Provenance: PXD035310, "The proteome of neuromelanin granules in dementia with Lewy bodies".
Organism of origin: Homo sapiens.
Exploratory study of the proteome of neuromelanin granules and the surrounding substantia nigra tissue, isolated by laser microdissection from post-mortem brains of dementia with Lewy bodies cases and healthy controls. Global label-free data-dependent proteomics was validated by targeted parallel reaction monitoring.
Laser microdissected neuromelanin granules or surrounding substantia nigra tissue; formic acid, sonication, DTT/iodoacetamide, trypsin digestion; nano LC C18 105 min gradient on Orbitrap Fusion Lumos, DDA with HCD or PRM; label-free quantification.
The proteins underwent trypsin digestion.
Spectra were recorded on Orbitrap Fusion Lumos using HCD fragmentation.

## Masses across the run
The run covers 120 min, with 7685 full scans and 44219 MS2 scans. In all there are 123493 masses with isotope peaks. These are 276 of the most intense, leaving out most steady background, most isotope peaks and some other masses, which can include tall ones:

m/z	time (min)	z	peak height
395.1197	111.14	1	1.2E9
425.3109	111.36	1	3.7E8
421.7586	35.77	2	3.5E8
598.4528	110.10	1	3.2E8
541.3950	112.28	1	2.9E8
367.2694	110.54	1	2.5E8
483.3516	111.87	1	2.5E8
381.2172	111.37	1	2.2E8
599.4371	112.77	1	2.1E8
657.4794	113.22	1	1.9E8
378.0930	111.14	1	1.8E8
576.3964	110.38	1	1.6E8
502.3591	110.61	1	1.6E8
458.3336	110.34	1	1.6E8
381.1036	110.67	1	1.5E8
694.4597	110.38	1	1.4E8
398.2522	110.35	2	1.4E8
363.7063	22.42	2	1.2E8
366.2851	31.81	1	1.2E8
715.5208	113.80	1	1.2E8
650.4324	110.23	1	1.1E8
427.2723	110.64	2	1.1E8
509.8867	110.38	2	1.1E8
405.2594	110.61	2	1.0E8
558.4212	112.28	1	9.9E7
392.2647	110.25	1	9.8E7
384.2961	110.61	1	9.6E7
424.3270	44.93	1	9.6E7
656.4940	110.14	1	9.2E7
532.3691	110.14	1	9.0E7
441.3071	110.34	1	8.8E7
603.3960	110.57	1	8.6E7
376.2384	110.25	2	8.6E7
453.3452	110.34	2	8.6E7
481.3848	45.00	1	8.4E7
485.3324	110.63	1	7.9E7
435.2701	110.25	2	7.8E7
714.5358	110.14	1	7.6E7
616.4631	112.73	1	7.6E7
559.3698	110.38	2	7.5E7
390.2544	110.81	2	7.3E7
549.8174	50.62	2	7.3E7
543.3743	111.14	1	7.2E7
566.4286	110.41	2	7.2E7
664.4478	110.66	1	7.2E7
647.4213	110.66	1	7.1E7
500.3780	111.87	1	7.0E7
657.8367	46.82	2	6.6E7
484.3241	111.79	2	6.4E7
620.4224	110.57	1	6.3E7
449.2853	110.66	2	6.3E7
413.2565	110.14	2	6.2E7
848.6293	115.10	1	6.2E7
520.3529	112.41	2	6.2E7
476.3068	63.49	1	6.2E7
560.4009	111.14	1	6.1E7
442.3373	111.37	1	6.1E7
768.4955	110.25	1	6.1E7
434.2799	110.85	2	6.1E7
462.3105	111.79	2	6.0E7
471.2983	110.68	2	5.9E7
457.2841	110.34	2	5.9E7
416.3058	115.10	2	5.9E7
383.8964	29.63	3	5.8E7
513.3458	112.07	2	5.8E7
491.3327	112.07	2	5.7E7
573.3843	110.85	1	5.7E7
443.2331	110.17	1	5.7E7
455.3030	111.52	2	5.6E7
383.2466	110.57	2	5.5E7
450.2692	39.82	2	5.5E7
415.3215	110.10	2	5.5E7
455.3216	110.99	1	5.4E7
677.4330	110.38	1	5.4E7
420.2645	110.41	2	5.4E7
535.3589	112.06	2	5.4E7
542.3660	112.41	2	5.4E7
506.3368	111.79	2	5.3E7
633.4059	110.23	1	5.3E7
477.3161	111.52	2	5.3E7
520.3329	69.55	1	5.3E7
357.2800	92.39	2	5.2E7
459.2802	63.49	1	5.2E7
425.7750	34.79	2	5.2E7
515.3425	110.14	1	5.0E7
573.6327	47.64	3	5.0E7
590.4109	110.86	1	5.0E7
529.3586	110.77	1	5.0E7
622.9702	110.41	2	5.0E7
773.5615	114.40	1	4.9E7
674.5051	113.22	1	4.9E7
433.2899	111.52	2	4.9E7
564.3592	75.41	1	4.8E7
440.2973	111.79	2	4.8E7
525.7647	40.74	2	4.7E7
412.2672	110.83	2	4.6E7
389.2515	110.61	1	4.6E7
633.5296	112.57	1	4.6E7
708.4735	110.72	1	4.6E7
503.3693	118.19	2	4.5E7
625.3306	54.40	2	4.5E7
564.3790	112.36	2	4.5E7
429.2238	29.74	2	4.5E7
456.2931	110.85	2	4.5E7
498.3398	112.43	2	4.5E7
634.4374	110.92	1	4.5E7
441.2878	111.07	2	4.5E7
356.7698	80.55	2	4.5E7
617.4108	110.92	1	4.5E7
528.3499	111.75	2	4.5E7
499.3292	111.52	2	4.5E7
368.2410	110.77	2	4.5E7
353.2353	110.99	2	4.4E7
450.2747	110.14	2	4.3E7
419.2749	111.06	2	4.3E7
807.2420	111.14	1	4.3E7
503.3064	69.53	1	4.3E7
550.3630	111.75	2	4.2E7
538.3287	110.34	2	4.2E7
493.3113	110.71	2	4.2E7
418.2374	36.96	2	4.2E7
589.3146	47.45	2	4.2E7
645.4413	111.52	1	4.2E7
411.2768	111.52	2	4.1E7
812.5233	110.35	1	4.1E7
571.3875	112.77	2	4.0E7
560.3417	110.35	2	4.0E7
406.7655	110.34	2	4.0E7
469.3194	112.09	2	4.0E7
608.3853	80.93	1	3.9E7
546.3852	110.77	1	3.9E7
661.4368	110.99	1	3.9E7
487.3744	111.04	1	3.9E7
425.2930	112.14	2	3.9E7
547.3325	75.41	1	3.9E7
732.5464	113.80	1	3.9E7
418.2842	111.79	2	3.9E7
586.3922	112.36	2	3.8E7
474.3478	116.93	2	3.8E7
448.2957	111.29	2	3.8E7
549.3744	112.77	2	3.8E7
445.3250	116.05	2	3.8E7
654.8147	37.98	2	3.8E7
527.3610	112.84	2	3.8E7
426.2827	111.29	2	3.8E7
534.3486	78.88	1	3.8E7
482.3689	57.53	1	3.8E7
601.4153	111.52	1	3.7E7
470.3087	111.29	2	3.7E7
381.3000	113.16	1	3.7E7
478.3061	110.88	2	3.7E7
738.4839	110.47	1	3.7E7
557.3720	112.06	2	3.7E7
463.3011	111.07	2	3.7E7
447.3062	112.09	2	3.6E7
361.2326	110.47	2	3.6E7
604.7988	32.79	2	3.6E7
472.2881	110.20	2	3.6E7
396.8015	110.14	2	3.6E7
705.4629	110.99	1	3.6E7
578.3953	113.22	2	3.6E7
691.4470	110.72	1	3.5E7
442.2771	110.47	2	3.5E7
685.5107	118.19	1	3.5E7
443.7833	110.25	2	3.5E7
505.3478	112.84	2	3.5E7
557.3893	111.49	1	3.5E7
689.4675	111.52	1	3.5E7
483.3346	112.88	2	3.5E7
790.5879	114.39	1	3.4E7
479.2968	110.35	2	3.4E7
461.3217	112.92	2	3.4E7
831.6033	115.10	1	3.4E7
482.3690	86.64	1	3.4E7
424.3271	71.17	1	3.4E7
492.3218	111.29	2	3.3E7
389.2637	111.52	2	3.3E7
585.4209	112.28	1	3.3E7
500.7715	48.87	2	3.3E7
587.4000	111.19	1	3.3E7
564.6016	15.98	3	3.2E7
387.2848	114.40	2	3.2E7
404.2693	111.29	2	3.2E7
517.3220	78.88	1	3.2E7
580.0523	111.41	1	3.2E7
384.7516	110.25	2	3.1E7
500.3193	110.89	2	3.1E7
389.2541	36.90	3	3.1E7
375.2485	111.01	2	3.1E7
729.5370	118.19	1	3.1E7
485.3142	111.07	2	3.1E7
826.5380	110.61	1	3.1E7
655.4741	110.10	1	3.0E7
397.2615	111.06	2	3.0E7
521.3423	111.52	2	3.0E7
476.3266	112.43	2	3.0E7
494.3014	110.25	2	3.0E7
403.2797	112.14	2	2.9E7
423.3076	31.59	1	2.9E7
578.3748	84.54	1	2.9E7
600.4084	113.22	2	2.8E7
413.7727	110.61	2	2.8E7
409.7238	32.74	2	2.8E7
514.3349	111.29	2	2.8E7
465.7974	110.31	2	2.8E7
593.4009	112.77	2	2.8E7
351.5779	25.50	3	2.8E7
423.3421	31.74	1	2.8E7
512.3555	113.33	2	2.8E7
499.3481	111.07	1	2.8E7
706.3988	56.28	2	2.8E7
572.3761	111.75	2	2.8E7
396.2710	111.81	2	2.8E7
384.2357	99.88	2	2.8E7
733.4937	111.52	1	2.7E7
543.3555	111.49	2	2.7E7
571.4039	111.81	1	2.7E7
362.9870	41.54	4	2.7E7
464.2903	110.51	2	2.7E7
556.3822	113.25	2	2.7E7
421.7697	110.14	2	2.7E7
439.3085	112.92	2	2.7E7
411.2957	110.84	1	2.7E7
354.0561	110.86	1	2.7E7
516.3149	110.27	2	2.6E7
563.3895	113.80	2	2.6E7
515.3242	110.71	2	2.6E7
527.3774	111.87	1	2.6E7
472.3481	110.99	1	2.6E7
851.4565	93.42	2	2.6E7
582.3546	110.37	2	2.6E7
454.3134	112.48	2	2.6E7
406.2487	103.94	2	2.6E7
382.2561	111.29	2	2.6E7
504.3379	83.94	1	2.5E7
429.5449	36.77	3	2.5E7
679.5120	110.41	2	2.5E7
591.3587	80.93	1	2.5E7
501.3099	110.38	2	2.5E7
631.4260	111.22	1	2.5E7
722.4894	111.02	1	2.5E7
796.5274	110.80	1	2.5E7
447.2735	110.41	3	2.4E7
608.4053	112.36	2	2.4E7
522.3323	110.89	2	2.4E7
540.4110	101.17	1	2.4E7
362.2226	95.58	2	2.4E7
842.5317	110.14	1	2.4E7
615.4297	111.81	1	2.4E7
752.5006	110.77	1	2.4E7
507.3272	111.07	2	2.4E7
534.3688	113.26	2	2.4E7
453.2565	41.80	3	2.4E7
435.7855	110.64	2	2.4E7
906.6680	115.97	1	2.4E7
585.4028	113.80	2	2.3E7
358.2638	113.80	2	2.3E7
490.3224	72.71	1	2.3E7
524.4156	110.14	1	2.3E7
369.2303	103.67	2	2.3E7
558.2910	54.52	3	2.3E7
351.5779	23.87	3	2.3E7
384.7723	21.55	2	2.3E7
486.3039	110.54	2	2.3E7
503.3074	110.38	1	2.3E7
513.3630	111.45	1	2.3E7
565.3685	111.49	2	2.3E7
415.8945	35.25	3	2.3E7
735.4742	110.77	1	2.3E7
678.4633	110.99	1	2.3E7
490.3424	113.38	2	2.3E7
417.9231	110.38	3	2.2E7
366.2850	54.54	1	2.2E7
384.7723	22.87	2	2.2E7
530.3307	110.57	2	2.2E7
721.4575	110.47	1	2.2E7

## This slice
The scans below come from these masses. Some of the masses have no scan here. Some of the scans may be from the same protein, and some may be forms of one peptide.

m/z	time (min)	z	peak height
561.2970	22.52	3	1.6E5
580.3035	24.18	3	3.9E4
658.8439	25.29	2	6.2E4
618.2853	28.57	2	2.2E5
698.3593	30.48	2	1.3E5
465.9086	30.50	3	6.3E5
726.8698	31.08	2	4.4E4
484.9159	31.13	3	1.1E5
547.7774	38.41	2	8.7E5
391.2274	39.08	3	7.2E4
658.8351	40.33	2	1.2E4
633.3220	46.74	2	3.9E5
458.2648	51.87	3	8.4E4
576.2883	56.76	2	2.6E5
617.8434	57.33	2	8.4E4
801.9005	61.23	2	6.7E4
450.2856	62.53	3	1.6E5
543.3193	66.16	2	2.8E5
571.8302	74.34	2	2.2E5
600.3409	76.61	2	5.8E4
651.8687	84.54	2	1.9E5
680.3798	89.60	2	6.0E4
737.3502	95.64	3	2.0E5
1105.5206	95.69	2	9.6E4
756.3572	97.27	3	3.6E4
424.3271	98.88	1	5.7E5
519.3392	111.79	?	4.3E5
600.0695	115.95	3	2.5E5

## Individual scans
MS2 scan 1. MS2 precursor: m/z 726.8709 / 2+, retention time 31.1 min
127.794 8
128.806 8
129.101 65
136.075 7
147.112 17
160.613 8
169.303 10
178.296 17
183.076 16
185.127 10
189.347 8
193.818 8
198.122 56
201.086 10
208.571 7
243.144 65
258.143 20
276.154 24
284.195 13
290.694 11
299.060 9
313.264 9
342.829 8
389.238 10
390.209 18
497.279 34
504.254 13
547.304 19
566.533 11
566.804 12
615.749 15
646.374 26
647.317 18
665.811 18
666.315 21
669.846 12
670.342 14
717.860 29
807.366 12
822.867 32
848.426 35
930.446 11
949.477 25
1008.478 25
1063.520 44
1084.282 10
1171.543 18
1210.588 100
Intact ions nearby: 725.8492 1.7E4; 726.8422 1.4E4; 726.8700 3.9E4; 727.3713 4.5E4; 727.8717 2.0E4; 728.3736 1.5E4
Ranked matches: {"(cam)-GKFNTSDVSAIEK": 0.90}
Peak annotations:
147.112 y(1)+ +K
276.154 y(2)+ +E
389.238 y(3)+ +I
547.304 y(5)+ +SA
646.374 y(6)+ +V
848.426 y(8)+ +SD
949.477 y(9)+ +T
1063.520 y(10)+ +N
1210.588 y(11)+ +F
669.846 y(12)++ +K
243.144 b(2)+ +(cam)-GK
390.209 b(3)+ +F
504.254 b(4)+ +N
807.366 b(7)+ +TSD
129.101 y(1)-H2O+
258.143 y(2)-H2O+
717.860 parent-H2O++
185.127 int AI
670.342 y(12)++ M+1

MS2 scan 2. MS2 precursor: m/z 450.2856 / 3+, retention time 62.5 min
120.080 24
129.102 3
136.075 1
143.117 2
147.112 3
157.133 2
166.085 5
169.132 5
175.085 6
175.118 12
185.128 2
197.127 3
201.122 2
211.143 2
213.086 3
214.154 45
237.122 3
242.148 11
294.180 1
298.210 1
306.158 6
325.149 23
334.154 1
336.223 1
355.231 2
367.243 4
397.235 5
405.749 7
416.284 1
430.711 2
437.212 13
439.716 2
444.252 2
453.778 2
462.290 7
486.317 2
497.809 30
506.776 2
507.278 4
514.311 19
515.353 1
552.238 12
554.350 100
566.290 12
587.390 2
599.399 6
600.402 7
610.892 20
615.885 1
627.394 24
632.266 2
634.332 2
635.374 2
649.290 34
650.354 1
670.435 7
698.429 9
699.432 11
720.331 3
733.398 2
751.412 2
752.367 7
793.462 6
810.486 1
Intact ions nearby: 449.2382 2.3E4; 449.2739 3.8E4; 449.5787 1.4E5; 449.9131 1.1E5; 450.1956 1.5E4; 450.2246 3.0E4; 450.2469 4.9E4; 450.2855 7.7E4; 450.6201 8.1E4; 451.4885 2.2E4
Ranked matches: {"(cam)-ALLALPIRPATR": 0.80}
Peak annotations:
175.118 y(1)+ +R
444.252 y(4)+ +PAT
810.486 y(7)+ +PIR
405.749 y(7)++
462.290 y(8)++ +L
497.809 y(9)++ +A
554.350 y(10)++ +L
610.892 y(11)++ +L
242.148 b(2)+ +(cam)-AL
355.231 b(3)+ +L
793.462 y(7)-NH3+
397.235 y(7)-NH3++
453.778 y(8)-NH3++
214.154 a(2)+
157.133 int LA-CO
185.128 int LA
211.143 int LP
298.210 int LLA
367.243 int PIR

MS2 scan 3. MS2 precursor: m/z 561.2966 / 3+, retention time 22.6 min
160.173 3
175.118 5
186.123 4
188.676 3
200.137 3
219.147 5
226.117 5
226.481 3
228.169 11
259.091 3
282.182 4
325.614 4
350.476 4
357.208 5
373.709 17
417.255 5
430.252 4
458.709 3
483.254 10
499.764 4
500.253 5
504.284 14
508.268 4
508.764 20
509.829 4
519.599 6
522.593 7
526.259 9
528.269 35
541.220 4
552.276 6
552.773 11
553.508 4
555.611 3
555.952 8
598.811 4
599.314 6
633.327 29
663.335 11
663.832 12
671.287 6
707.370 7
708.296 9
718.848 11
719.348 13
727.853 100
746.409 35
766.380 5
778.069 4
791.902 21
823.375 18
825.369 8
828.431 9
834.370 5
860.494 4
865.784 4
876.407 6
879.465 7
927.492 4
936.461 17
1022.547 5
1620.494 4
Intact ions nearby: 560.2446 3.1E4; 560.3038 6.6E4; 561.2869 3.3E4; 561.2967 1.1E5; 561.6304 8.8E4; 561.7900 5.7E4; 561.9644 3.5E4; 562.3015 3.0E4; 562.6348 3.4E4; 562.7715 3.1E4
Ranked matches: {"VKEESSYILESNRK": 0.99}
Peak annotations:
417.255 y(3)+ +NRK
504.284 y(4)+ +S
633.327 y(5)+ +E
746.409 y(6)+ +L
373.709 y(6)++
430.252 y(7)++ +I
1022.547 y(8)+ +Y
598.811 y(10)++ +SS
663.335 y(11)++ +E
727.853 y(12)++ +E
791.902 y(13)++ +K
528.269 y(13)+++
228.169 b(2)+ +VK
357.208 b(3)+ +E
823.375 b(7)+
936.461 b(8)+ +I
718.848 y(12)-H2O++
719.348 y(12)-NH3++
555.611 parent-NH3+++
259.091 int EE
599.314 y(10)++ M+1
663.832 y(11)++ M+1

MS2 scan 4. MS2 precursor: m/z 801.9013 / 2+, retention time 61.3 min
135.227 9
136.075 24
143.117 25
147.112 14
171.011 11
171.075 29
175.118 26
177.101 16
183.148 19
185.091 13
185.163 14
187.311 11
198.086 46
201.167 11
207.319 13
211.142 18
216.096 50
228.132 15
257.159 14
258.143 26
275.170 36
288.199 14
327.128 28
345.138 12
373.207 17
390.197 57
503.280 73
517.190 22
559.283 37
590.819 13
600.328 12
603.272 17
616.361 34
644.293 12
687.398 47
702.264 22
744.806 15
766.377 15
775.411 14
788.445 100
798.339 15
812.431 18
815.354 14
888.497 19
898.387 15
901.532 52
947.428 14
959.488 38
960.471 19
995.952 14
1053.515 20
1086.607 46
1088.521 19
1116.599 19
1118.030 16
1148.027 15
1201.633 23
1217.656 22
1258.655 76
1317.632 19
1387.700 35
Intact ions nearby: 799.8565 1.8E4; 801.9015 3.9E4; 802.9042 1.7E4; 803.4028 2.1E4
Ranked matches: {"(cam)-GTEGDGQITAILDQK": 0.70}
Peak annotations:
147.112 y(1)+ +K
275.170 y(2)+ +Q
390.197 y(3)+ +D
503.280 y(4)+ +L
616.361 y(5)+ +I
687.398 y(6)+ +A
788.445 y(7)+ +T
901.532 y(8)+ +I
1086.607 y(10)+ +GQ
1201.633 y(11)+ +D
1258.655 y(12)+ +G
1387.700 y(13)+ +E
216.096 b(2)+ +(cam)-GT
345.138 b(3)+ +E
517.190 b(5)+ +GD
702.264 b(7)+ +GQ
815.354 b(8)+ +I
257.159 y(2)-H2O+
258.143 y(2)-NH3+
198.086 b(2)-H2O+
327.128 b(3)-H2O+
898.387 b(9)-H2O+

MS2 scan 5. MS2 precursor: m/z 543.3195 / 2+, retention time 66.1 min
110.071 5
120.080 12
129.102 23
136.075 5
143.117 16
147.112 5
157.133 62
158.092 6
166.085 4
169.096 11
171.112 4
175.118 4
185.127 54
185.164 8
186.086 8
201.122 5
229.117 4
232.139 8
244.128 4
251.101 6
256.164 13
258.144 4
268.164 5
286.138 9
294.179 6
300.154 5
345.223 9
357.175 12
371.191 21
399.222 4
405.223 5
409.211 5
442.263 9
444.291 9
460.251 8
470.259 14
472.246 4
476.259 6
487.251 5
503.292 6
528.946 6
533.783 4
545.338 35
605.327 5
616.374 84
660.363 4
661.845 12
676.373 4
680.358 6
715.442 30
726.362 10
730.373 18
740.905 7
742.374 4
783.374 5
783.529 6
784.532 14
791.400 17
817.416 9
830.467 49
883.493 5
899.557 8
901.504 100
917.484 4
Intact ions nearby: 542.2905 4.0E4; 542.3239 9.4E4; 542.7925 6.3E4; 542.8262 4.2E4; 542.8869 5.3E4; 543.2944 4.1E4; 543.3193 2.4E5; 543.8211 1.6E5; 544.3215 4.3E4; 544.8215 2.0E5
Ranked matches: {"ALADVATVLGR": 0.99}
Peak annotations:
175.118 y(1)+ +R
232.139 y(2)+ +G
345.223 y(3)+ +L
444.291 y(4)+ +V
545.338 y(5)+ +T
616.374 y(6)+ +A
715.442 y(7)+ +V
830.467 y(8)+ +D
901.504 y(9)+ +A
185.127 b(2)+ +AL
256.164 b(3)+ +A
371.191 b(4)+ +D
470.259 b(5)+ +V
158.092 y(1)-NH3+
883.493 y(9)-H2O+
157.133 a(2)+
442.263 a(5)+
143.117 int VA-CO
171.112 int VA
201.122 int TV
286.138 int ADV
300.154 int LAD
357.175 int ADVA
399.222 int LADV

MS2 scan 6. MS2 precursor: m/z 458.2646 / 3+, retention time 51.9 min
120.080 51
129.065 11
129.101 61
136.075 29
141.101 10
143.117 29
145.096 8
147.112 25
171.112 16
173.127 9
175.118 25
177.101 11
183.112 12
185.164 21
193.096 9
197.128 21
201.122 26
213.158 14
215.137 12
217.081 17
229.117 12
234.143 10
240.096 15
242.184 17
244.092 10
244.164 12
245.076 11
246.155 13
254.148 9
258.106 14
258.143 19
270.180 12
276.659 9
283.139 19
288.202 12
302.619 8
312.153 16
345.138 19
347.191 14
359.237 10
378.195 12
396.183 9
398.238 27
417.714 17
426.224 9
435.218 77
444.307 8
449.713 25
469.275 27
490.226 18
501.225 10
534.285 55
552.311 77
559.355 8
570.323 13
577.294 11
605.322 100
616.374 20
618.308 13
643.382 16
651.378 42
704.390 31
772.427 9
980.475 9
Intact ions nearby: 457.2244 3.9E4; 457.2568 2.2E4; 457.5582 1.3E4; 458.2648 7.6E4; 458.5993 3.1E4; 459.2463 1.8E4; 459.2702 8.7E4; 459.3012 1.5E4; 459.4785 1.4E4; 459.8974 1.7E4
Ranked matches: {"(cam)-VLQATVVAVGSGSK": 0.65}
Peak annotations:
147.112 y(1)+ +K
234.143 y(2)+ +S
378.195 y(4)+ +SG
435.218 y(5)+ +G
534.285 y(6)+ +V
605.322 y(7)+ +A
704.390 y(8)+ +V
270.180 b(2)+ +(cam)-VL
398.238 b(3)+ +Q
469.275 b(4)+ +A
570.323 b(5)+ +T
651.378 b(6)-H2O+
129.101 a(1)+
242.184 a(2)+
143.117 int VA-CO
171.112 int VA
173.127 int TV-CO
183.112 int TV-H2O
201.122 int TV

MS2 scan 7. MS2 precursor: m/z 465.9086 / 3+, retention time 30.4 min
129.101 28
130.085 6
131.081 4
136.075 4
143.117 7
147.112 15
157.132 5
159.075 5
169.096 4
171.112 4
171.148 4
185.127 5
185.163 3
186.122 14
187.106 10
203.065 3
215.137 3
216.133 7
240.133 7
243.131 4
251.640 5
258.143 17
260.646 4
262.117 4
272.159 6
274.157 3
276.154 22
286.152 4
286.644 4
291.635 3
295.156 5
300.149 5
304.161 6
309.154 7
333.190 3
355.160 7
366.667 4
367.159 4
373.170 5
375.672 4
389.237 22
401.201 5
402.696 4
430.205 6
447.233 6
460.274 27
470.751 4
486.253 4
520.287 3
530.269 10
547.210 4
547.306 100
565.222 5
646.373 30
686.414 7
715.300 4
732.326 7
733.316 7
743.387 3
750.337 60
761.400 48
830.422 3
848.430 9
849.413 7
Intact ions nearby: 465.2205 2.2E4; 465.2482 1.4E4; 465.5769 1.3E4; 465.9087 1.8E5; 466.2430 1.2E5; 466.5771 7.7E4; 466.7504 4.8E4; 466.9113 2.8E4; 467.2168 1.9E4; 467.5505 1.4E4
Against scan 1, the neutral mass is about 57.02 Da lighter. Recurring here: scan 1's y(1)+, y(2)+, y(3)+, y(5)+, y(6)+ and y(8)+. Moved by the same mass: that scan's b(2)+ to 186.122, b(3)+ to 333.190, b(4)+ to 447.233, b(7)+ to 750.337.
Ranked matches: {"GKFNTSDVSAIEK": 0.99}
Peak annotations:
147.112 y(1)+ +K
276.154 y(2)+ +E
389.237 y(3)+ +I
460.274 y(4)+ +A
547.306 y(5)+ +S
274.157 y(5)++
646.373 y(6)+ +V
761.400 y(7)+ +D
848.430 y(8)+ +S
186.122 b(2)+ +GK
333.190 b(3)+ +F
447.233 b(4)+ +N
750.337 b(7)+ +TSD
375.672 b(7)++
849.413 b(8)+ +V
129.101 y(1)-H2O+
130.085 y(1)-NH3+
258.143 y(2)-H2O+
743.387 y(7)-H2O+
830.422 y(8)-H2O+
169.096 b(2)-NH3+
430.205 b(4)-NH3+
530.269 b(5)-H2O+
309.154 b(6)-H2O++
732.326 b(7)-H2O+
733.316 b(7)-NH3+
366.667 b(7)-H2O++
367.159 b(7)-NH3++
131.081 int SA-CO
157.132 int AI-CO
159.075 int SA
185.127 int AI
187.106 int VS
203.065 int SD
215.137 int IE-CO
243.131 int IE
262.117 int FN
272.159 int SAI
373.170 int DVSA
401.201 int SAIE

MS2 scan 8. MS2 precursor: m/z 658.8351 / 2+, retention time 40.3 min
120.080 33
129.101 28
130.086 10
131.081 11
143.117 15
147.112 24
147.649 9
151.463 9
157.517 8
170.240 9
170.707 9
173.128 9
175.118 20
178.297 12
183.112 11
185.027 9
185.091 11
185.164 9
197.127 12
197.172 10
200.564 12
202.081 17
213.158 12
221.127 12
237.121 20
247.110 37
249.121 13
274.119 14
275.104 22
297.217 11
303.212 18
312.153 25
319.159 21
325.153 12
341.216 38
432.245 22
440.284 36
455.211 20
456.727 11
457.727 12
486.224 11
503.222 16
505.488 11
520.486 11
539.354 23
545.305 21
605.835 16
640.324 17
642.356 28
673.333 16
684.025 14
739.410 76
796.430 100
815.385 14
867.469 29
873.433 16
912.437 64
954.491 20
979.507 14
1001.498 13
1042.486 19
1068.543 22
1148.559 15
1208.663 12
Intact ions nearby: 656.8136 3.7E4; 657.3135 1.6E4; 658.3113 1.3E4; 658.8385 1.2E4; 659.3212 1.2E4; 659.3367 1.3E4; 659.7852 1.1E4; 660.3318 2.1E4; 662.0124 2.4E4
Ranked matches: {"FTNSAGPPPPGFK": 0.99}
Peak annotations:
147.112 y(1)+ +K
545.305 y(5)+
642.356 y(6)+ +P
739.410 y(7)+ +P
796.430 y(8)+ +G
867.469 y(9)+ +A
954.491 y(10)+ +S
1068.543 y(11)+ +N
249.121 b(2)+ +FT
129.101 y(1)-H2O+
130.086 y(1)-NH3+
503.222 b(5)-H2O+
221.127 a(2)+
120.080 immonium F

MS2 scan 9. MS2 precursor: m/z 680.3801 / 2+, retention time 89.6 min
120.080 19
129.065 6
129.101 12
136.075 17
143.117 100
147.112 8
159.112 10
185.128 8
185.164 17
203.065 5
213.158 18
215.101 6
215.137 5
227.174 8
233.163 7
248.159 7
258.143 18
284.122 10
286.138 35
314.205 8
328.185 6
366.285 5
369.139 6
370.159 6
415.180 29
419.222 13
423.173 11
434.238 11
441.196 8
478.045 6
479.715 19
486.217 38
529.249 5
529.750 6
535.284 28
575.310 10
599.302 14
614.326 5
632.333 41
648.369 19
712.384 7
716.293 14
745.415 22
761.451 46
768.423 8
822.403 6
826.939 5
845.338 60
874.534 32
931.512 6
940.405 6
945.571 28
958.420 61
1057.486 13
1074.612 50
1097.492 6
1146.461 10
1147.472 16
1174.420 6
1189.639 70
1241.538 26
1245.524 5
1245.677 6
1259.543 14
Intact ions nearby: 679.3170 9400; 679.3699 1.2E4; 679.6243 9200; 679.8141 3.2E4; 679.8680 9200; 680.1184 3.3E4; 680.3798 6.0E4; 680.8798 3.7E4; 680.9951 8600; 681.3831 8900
Ranked matches: {"(cam)-IDEAILITWTK": 0.85}
Peak annotations:
147.112 y(1)+ +K
248.159 y(2)+ +T
434.238 y(3)+ +W
535.284 y(4)+ +T
648.369 y(5)+ +I
761.451 y(6)+ +L
874.534 y(7)+ +I
945.571 y(8)+ +A
1074.612 y(9)+ +E
1189.639 y(10)+ +D
286.138 b(2)+ +(cam)-ID
415.180 b(3)+ +E
486.217 b(4)+ +A
599.302 b(5)+ +I
712.384 b(6)+ +L
129.101 y(1)-H2O+
143.117 a(1)+
258.143 a(2)+
185.128 int AI
215.137 int IT
227.174 int IL

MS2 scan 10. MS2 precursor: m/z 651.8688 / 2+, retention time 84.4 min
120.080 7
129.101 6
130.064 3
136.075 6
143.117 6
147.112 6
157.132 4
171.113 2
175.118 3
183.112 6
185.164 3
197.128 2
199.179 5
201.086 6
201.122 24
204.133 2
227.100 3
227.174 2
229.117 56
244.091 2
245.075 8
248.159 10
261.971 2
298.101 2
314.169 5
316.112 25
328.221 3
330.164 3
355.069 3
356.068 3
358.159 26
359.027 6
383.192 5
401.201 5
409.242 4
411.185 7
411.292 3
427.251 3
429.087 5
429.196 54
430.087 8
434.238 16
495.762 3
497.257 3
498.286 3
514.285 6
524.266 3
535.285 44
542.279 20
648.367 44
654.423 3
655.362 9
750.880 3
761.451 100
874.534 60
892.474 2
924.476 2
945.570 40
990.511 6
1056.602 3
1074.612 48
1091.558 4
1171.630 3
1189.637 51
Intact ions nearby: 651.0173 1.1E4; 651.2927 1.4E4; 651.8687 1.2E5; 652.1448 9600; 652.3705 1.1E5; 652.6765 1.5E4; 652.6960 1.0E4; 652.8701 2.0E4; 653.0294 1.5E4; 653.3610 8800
Against scan 9, the neutral mass is about 57.02 Da lighter. Shared peaks include scan 9's y(3)+, y(4)+, y(5)+, y(6)+, y(7)+, y(8)+, y(9)+ and y(10)+. Moved by the same mass: scan 9's b(2)+ to 229.117, b(3)+ to 358.159, b(4)+ to 429.196, b(5)+ to 542.279, b(6)+ to 655.362.
Ranked matches: {"IDEAILITWTK": 0.99}
Peak annotations:
147.112 y(1)+ +K
248.159 y(2)+ +T
434.238 y(3)+ +W
535.285 y(4)+ +T
648.367 y(5)+ +I
761.451 y(6)+ +L
874.534 y(7)+ +I
945.570 y(8)+ +A
1074.612 y(9)+ +E
1189.637 y(10)+ +D
229.117 b(2)+ +ID
358.159 b(3)+ +E
429.196 b(4)+ +A
542.279 b(5)+ +I
655.362 b(6)+ +L
129.101 y(1)-H2O+
1056.602 y(9)-H2O+
1171.630 y(10)-H2O+
411.185 b(4)-H2O+
524.266 b(5)-H2O+
201.122 a(2)+
330.164 a(3)+
401.201 a(4)+
514.285 a(5)+
199.179 int IL-CO
201.086 int EA
227.174 int IL
245.075 int DE
298.101 int DEA-H2O
314.169 int EAI
316.112 int DEA
328.221 int LIT
411.292 int AILI
427.251 int EAIL

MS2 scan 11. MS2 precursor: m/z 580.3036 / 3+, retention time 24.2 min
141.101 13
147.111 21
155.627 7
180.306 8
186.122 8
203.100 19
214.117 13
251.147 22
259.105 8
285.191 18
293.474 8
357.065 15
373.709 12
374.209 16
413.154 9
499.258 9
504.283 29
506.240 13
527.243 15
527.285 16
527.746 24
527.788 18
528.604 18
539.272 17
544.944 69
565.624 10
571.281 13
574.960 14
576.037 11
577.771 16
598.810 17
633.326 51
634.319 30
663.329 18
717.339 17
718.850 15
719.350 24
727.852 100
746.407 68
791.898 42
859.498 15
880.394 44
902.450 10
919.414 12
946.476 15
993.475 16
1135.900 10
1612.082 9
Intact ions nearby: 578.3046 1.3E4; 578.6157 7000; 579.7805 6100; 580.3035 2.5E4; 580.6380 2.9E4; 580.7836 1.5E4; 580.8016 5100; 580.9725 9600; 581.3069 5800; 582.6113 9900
Relative to scan 3, this peptide measures about 57.02 Da heavier. Recurring here: scan 3's y(4)+, y(5)+, y(6)+, y(6)++, y(10)++, y(11)++, y(12)++ and y(13)++. Shifted by that mass: that scan's b(2)+ to 285.191, b(7)+ to 880.394, b(8)+ to 993.475.
Ranked matches: {"(cam)-VKEESSYILESNRK": 0.80}
Peak annotations:
147.111 y(1)+ +K
504.283 y(4)+ +SNR
633.326 y(5)+ +E
746.407 y(6)+ +L
373.709 y(6)++
859.498 y(7)+ +I
598.810 y(10)++ +SSY
663.329 y(11)++ +E
727.852 y(12)++ +E
791.898 y(13)++ +K
285.191 b(2)+ +(cam)-VK
717.339 b(6)+
880.394 b(7)+ +Y
993.475 b(8)+ +I

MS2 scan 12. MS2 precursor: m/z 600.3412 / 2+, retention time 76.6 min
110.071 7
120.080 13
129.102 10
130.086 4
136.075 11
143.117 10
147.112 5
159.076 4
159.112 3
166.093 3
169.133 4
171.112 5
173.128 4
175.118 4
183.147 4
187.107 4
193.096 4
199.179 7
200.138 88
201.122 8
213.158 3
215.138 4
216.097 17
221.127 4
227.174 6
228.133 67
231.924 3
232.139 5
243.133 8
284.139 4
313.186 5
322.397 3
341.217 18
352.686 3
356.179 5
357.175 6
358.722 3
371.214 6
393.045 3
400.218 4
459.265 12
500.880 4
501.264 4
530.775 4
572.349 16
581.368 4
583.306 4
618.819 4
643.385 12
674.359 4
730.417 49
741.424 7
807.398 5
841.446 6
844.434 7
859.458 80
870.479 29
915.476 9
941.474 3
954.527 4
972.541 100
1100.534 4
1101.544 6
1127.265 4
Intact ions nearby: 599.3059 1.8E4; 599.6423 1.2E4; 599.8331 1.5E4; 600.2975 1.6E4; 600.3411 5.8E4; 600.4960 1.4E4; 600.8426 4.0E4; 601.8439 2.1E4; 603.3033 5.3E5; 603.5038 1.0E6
Ranked matches: {"(cam)-GLIESALNLGR": 0.60}
Peak annotations:
175.118 y(1)+ +R
232.139 y(2)+ +G
459.265 y(4)+ +NL
572.349 y(5)+ +L
643.385 y(6)+ +A
730.417 y(7)+ +S
859.458 y(8)+ +E
972.541 y(9)+ +I
228.133 b(2)+ +(cam)-GL
341.217 b(3)+ +I
841.446 y(8)-H2O+
954.527 y(9)-H2O+
200.138 a(2)+
143.117 int LG-CO
159.076 int SA
171.112 int LG
199.179 int LI-CO
215.138 int IE-CO
227.174 int LI
243.133 int IE

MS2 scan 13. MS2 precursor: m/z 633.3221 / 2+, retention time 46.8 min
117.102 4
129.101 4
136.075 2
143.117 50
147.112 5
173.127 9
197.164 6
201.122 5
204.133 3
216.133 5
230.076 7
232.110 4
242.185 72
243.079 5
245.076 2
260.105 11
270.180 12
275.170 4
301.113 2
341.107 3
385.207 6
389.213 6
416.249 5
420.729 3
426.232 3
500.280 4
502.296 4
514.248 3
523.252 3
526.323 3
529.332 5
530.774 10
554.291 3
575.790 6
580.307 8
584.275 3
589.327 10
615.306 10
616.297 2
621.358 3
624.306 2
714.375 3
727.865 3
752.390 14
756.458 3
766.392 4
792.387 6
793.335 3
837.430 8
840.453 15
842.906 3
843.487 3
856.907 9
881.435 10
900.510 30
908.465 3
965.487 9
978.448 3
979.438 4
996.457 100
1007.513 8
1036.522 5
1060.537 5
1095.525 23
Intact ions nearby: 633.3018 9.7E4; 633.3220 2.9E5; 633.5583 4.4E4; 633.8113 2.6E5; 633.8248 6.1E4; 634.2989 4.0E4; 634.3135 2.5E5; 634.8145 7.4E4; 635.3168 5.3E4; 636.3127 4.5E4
Ranked matches: {"(cam)-LVDEYSLNAGK": 0.80}
Peak annotations:
147.112 y(1)+ +K
204.133 y(2)+ +G
275.170 y(3)+ +A
389.213 y(4)+ +N
502.296 y(5)+ +L
589.327 y(6)+ +S
752.390 y(7)+ +Y
881.435 y(8)+ +E
996.457 y(9)+ +D
1095.525 y(10)+ +V
270.180 b(2)+ +(cam)-LV
385.207 b(3)+ +D
514.248 b(4)+ +E
129.101 y(1)-H2O+
978.448 y(9)-H2O+
979.438 y(9)-NH3+
143.117 a(1)+
242.185 a(2)+
173.127 int SL-CO
201.122 int SL
245.076 int DE
136.075 immonium Y

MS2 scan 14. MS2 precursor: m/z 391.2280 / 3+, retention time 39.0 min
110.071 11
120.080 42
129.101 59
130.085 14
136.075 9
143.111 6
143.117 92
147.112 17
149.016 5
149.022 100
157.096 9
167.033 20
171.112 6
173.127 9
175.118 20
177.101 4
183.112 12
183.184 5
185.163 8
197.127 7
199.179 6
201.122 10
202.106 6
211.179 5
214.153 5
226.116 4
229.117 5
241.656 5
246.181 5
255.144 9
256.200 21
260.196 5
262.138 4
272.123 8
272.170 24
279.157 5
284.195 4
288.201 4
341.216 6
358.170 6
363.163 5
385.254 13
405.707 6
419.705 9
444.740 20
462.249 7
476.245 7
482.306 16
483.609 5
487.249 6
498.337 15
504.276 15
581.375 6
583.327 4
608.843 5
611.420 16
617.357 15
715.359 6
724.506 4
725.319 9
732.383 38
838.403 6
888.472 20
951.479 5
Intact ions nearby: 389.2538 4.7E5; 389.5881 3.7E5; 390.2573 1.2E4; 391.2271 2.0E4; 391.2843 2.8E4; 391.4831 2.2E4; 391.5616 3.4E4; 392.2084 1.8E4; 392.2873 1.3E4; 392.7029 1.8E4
Ranked matches: {"GLLRIMM(ox)PPK": 0.55, "GLLRIM(ox)MPPK": 0.40}
Peak annotations under the best match:
147.112 y(1)+ +K
341.216 y(3)+ +PP
888.472 y(7)+
444.740 y(7)++
171.112 b(2)+ +GL
284.195 b(3)+ +L
129.101 y(1)-H2O+
130.085 y(1)-NH3+
504.276 b(9)-H2O++
143.117 a(2)+
256.200 a(3)+

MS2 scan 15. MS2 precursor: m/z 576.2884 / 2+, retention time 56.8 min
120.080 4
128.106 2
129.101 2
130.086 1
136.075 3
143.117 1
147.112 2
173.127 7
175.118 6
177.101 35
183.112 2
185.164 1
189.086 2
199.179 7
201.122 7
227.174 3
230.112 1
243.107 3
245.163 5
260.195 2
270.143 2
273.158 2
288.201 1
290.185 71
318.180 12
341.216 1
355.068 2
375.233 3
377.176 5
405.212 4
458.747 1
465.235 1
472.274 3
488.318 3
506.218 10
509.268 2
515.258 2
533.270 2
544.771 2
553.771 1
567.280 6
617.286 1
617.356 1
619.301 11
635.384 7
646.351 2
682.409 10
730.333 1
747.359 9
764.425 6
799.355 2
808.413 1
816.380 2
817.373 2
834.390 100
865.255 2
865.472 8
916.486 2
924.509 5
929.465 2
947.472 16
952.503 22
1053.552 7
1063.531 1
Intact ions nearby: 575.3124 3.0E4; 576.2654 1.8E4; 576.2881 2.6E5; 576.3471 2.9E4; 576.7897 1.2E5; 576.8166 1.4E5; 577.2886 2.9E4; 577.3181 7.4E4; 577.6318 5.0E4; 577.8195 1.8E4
Ranked matches: {"(cam)-FLSQIESDR": 0.85}
Peak annotations:
175.118 y(1)+ +R
377.176 y(3)+ +SD
506.218 y(4)+ +E
619.301 y(5)+ +I
747.359 y(6)+ +Q
834.390 y(7)+ +S
947.472 y(8)+ +L
318.180 b(2)+ +(cam)-FL
405.212 b(3)+ +S
533.270 b(4)+ +Q
646.351 b(5)+ +I
730.333 y(6)-NH3+
816.380 y(7)-H2O+
929.465 y(8)-H2O+
465.235 y(8)-H2O++
515.258 b(4)-H2O+
177.101 a(1)+
290.185 a(2)+
567.280 parent-H2O++
173.127 int LS-CO
183.112 int LS-H2O
201.122 int LS
120.080 immonium F

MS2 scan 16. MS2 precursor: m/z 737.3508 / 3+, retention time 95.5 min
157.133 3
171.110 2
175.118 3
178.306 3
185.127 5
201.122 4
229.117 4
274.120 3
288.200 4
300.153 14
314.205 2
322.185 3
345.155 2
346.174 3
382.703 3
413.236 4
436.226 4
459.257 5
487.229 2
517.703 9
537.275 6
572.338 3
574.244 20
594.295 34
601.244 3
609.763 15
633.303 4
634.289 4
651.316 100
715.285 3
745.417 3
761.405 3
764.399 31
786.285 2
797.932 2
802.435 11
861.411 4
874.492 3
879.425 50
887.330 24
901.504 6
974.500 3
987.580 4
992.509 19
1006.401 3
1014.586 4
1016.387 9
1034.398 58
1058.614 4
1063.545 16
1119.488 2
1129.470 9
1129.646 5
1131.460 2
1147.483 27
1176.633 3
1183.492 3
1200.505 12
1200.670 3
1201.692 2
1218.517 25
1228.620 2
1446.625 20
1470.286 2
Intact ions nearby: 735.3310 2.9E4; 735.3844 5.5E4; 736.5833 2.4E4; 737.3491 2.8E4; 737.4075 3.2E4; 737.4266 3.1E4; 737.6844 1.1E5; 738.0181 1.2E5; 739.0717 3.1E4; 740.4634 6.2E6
Ranked matches: {"TPDGTENGDFLALDLGGTNFR": 0.99}
Peak annotations:
175.118 y(1)+ +R
322.185 y(2)+ +F
436.226 y(3)+ +N
537.275 y(4)+ +T
594.295 y(5)+ +G
651.316 y(6)+ +G
764.399 y(7)+ +L
382.703 y(7)++
879.425 y(8)+ +D
992.509 y(9)+ +L
1063.545 y(10)+ +A
1176.633 y(11)+ +L
601.244 b(6)+
715.285 b(7)+ +N
887.330 b(9)+ +GD
1034.398 b(10)+ +F
1147.483 b(11)+ +L
1218.517 b(12)+ +A
1446.625 b(14)+ +LD
633.303 y(6)-H2O+
634.289 y(6)-NH3+
861.411 y(8)-H2O+
974.500 y(9)-H2O+
1016.387 b(10)-H2O+
1129.470 b(11)-H2O+
1200.505 b(12)-H2O+
171.110 a(2)+
1006.401 a(10)+
1119.488 a(11)+
157.133 int LA-CO
185.127 int LA
201.122 int LD-CO
229.117 int LD
300.153 int ALD
413.236 int LALD

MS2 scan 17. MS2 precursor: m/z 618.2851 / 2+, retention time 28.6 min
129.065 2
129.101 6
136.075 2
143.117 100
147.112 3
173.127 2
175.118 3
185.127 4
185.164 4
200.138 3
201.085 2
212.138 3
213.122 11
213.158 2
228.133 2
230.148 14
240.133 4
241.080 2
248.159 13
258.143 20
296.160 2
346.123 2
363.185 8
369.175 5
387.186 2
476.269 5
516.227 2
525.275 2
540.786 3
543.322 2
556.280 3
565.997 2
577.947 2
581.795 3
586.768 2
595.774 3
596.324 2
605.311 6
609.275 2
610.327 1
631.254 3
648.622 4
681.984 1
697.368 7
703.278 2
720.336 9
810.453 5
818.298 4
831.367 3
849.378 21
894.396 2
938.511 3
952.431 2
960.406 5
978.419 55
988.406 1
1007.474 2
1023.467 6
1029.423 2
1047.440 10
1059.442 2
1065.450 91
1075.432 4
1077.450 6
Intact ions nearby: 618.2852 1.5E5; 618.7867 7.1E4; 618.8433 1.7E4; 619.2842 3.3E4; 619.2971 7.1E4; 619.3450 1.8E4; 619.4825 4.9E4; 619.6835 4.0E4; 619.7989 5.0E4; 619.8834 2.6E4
Ranked matches: {"(cam)-ISEEDELDTK": 0.55}
Peak annotations:
147.112 y(1)+ +K
248.159 y(2)+ +T
363.185 y(3)+ +D
476.269 y(4)+ +L
605.311 y(5)+ +E
720.336 y(6)+ +D
849.378 y(7)+ +E
978.419 y(8)+ +E
1065.450 y(9)+ +S
258.143 b(2)+ +(cam)-IS
387.186 b(3)+ +E
516.227 b(4)+ +E
631.254 b(5)+ +D
988.406 b(8)+ +ELD
129.101 y(1)-H2O+
831.367 y(7)-H2O+
960.406 y(8)-H2O+
1047.440 y(9)-H2O+
240.133 b(2)-H2O+
369.175 b(3)-H2O+
143.117 a(1)+
230.148 a(2)+
609.275 parent-H2O++
346.123 int SEE

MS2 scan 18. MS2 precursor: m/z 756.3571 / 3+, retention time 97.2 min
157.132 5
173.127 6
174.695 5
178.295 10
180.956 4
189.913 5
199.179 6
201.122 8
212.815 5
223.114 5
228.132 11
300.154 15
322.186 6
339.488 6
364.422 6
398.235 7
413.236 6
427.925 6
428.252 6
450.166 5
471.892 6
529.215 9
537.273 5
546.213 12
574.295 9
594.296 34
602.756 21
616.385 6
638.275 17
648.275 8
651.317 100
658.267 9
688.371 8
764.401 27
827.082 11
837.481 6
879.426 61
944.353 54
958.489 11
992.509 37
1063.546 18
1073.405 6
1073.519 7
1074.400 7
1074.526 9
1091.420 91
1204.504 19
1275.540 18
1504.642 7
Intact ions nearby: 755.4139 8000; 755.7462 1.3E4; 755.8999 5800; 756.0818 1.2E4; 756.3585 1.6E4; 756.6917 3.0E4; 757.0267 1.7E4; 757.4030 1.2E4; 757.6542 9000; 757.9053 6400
Ranked matches: {"(cam)-TPDGTENGDFLALDLGGTNFR": 0.20, "TPD(cam)GTENGDFLALDLGGTNFR": 0.20, "TPDGTE(cam)NGDFLALDLGGTNFR": 0.05}
Peak annotations under the best match:
322.186 y(2)+ +FR
537.273 y(4)+ +TN
594.296 y(5)+ +G
651.317 y(6)+ +G
764.401 y(7)+ +L
879.426 y(8)+ +D
992.509 y(9)+ +L
1063.546 y(10)+ +A
658.267 b(6)+
944.353 b(9)+ +NGD
1091.420 b(10)+ +F
1204.504 b(11)+ +L
1275.540 b(12)+ +A
1073.405 b(10)-H2O+
1074.400 b(10)-NH3+
228.132 a(2)+
300.154 int ALD
413.236 int LALD

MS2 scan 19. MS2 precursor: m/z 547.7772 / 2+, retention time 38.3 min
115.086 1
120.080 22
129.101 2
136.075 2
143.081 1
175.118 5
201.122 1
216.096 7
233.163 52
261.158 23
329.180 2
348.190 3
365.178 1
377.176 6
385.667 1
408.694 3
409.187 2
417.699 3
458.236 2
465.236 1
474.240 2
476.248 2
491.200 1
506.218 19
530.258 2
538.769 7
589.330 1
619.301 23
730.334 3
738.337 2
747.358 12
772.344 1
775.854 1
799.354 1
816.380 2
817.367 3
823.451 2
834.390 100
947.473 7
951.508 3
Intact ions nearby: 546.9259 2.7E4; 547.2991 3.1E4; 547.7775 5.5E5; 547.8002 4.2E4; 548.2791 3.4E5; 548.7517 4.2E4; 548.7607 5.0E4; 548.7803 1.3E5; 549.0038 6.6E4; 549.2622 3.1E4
Compared with scan 15, the neutral mass is about 57.02 Da lighter. The peaks in common include scan 15's y(1)+, y(3)+, y(4)+, y(5)+, y(6)+, y(7)+ and y(8)+. Moved by the same mass: scan 15's b(2)+ to 261.158, b(3)+ to 348.190, b(4)+ to 476.248, b(5)+ to 589.330.
Ranked matches: {"FLSQIESDR": 0.99}
Peak annotations:
175.118 y(1)+ +R
377.176 y(3)+ +SD
506.218 y(4)+ +E
619.301 y(5)+ +I
747.358 y(6)+ +Q
834.390 y(7)+ +S
417.699 y(7)++
947.473 y(8)+ +L
474.240 y(8)++
261.158 b(2)+ +FL
348.190 b(3)+ +S
476.248 b(4)+ +Q
589.330 b(5)+ +I
730.334 y(6)-NH3+
365.178 y(6)-H2O++
816.380 y(7)-H2O+
817.367 y(7)-NH3+
408.694 y(7)-H2O++
409.187 y(7)-NH3++
465.236 y(8)-H2O++
458.236 b(4)-H2O+
233.163 a(2)+
538.769 parent-H2O++
201.122 int LS
216.096 int SQ
329.180 int LSQ
120.080 immonium F

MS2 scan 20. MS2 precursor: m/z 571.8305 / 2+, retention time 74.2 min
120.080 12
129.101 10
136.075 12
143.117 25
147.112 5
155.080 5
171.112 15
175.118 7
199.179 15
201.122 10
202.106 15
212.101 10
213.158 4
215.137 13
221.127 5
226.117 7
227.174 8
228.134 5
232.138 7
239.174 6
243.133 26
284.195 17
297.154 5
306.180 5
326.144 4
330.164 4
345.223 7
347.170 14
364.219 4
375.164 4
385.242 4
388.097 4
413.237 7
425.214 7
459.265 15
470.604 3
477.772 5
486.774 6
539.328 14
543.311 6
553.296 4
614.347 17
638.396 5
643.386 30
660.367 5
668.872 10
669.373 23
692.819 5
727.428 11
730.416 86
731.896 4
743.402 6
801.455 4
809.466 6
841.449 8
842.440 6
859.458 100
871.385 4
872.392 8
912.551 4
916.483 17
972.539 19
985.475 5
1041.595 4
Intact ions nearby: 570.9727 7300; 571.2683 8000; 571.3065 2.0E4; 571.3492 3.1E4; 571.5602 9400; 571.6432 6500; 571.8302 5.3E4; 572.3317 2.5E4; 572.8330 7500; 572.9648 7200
Ranked matches: {"GLIESALNLGR": 0.99}
Peak annotations:
175.118 y(1)+ +R
232.138 y(2)+ +G
345.223 y(3)+ +L
459.265 y(4)+ +N
643.386 y(6)+ +AL
730.416 y(7)+ +S
859.458 y(8)+ +E
972.539 y(9)+ +I
486.774 y(9)++
543.311 y(10)++ +L
171.112 b(2)+ +GL
284.195 b(3)+ +I
413.237 b(4)+ +E
841.449 y(8)-H2O+
477.772 y(9)-H2O++
553.296 b(6)-H2O+
143.117 a(2)+
385.242 a(4)+
199.179 int LI-CO
215.137 int IE-CO
227.174 int LI
228.134 int LN
243.133 int IE
330.164 int IES

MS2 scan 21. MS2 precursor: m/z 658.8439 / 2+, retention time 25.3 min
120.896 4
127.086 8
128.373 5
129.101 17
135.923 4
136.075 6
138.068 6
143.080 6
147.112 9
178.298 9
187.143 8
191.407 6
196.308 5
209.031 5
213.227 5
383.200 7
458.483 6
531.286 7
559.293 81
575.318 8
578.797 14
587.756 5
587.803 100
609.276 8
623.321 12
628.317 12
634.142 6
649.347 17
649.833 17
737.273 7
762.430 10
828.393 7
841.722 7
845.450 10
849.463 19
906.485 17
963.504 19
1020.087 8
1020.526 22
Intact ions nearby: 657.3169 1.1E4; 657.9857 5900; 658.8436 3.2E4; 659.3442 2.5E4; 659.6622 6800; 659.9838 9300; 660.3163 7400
Ranked matches: {"AAGPGGGSLASSSVAK": 0.99}
Peak annotations:
147.112 y(1)+ +K
649.347 y(7)+
762.430 y(8)+ +L
849.463 y(9)+ +S
906.485 y(10)+ +G
963.504 y(11)+ +G
1020.526 y(12)+ +G
559.293 y(13)++ +P
587.803 y(14)++ +G
623.321 y(15)++ +A
143.080 b(2)+ +AA
129.101 y(1)-H2O+
578.797 y(14)-H2O++
649.833 parent-H2O++

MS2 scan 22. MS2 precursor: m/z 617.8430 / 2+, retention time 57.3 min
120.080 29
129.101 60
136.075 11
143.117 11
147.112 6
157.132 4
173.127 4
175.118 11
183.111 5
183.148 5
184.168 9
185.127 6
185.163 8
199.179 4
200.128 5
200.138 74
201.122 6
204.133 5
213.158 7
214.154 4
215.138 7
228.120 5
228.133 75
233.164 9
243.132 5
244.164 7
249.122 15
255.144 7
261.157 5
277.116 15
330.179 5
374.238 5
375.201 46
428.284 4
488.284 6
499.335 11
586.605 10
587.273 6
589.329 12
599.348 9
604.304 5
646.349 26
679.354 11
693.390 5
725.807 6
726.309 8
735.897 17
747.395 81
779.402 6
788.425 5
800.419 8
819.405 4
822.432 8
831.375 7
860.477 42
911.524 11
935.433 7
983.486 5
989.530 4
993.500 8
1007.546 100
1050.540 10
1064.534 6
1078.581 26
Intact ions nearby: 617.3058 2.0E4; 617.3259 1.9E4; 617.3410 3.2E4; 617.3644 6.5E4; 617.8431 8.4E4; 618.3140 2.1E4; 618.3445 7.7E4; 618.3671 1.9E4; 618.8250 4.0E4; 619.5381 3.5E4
Ranked matches: {"QVFLDRDLTK": 0.85}
Peak annotations:
147.112 y(1)+ +K
747.395 y(6)+
860.477 y(7)+ +L
1007.546 y(8)+ +F
228.133 b(2)+ +QV
375.201 b(3)+ +F
488.284 b(4)+ +L
129.101 y(1)-H2O+
989.530 y(8)-H2O+
200.138 a(2)+
215.138 int LT
233.164 int FL-CO
261.157 int FL
120.080 immonium F

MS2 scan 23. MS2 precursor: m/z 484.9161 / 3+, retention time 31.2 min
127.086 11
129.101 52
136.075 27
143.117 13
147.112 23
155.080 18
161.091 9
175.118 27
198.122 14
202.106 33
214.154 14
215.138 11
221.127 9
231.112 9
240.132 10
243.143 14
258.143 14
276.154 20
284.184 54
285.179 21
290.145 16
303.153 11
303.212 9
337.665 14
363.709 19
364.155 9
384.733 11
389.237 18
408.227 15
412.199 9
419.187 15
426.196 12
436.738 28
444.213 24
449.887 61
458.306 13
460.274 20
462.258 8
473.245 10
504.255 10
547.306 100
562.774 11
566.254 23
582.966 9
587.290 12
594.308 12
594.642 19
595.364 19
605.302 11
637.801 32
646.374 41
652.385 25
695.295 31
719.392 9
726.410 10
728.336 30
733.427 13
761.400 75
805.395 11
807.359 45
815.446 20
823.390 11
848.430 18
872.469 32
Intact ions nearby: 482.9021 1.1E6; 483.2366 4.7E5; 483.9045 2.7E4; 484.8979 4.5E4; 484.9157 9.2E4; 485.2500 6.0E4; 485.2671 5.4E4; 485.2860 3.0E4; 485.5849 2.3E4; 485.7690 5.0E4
The same neutral mass as scan 1, at another charge and at about the same time. Recurring here: scan 1's b(4)+, b(7)+, y(1)+, y(2)+, y(3)+, y(5)+, y(6)+ and y(8)+.
Ranked matches: {"(cam)-GKFNTSDVSAIEK": 0.65, "GK(cam)FNTSDVSAIEK": 0.10}
Peak annotations under the best match:
147.112 y(1)+ +K
276.154 y(2)+ +E
389.237 y(3)+ +I
460.274 y(4)+ +A
547.306 y(5)+ +S
646.374 y(6)+ +V
761.400 y(7)+ +D
848.430 y(8)+ +S
243.143 b(2)+ +(cam)-GK
504.255 b(4)+ +FN
605.302 b(5)+ +T
303.153 b(5)++
807.359 b(7)+ +SD
129.101 y(1)-H2O+
258.143 y(2)-H2O+
587.290 b(5)-H2O+
337.665 b(6)-H2O++

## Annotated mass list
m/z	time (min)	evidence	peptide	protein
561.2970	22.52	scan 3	VKEESSYILESNRK	RUFY3
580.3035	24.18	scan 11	(cam)-VKEESSYILESNRK (uncertain)	RUFY3, if the peptide is right
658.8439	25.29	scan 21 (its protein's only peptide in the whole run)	AAGPGGGSLASSSVAK	AMER2 (rests on one peptide)
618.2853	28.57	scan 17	(cam)-ISEEDELDTK (uncertain)	PEA15, if the peptide is right
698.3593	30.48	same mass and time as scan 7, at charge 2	GKFNTSDVSAIEK	HK1
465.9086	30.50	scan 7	GKFNTSDVSAIEK	HK1
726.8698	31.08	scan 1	(cam)-GKFNTSDVSAIEK	HK1
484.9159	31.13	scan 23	(cam)-GKFNTSDVSAIEK (uncertain)	HK1, if the peptide is right
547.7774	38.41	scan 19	FLSQIESDR	HK1 (or a close relative)
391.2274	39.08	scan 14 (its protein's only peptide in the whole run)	GLLRIMM(ox)PPK (site uncertain)	HS2ST1 (rests on one peptide)
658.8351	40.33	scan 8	FTNSAGPPPPGFK	SARAF
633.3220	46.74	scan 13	(cam)-LVDEYSLNAGK (uncertain)	HK1, if the peptide is right
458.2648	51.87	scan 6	(cam)-VLQATVVAVGSGSK (uncertain)	HSPE1, if the peptide is right
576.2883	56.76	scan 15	(cam)-FLSQIESDR	HK1 (or a close relative)
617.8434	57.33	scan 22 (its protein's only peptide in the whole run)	QVFLDRDLTK	KIF28P (rests on one peptide)
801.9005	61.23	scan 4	(cam)-GTEGDGQITAILDQK (uncertain)	RUFY3, if the peptide is right
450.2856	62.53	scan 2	(cam)-ALLALPIRPATR (uncertain)	RTL8C, if the peptide is right
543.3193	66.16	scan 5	ALADVATVLGR	NCSTN
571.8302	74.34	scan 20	GLIESALNLGR	RUFY3
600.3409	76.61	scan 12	(cam)-GLIESALNLGR (uncertain)	RUFY3, if the peptide is right
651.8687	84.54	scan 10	IDEAILITWTK	HK1
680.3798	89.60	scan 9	(cam)-IDEAILITWTK	HK1
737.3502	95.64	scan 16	TPDGTENGDFLALDLGGTNFR	HK1
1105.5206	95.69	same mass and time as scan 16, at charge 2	TPDGTENGDFLALDLGGTNFR	HK1
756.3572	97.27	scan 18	(cam)-TPDGTENGDFLALDLGGTNFR (only a guess)	HK1, if the peptide is right
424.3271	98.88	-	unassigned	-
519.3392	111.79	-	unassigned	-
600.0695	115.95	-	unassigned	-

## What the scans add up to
- Scans 1, 7, 9, 10, 15, 16 and 19: 4 peptides of Hexokinase-1 (HK1, P19367). These scans cover residues 163-173, 332-344, 519-539 and 786-794 of its 917 residues. 1 of the peptides could also come from a close relative. Scans 13, 18 and 23 may belong here too.
- Scans 3 and 20: 2 peptides of Protein RUFY3 (RUFY3, Q7L099). These scans cover residues 82-92 and 316-329 of its 469 residues. Scans 4, 11 and 12 may belong here too.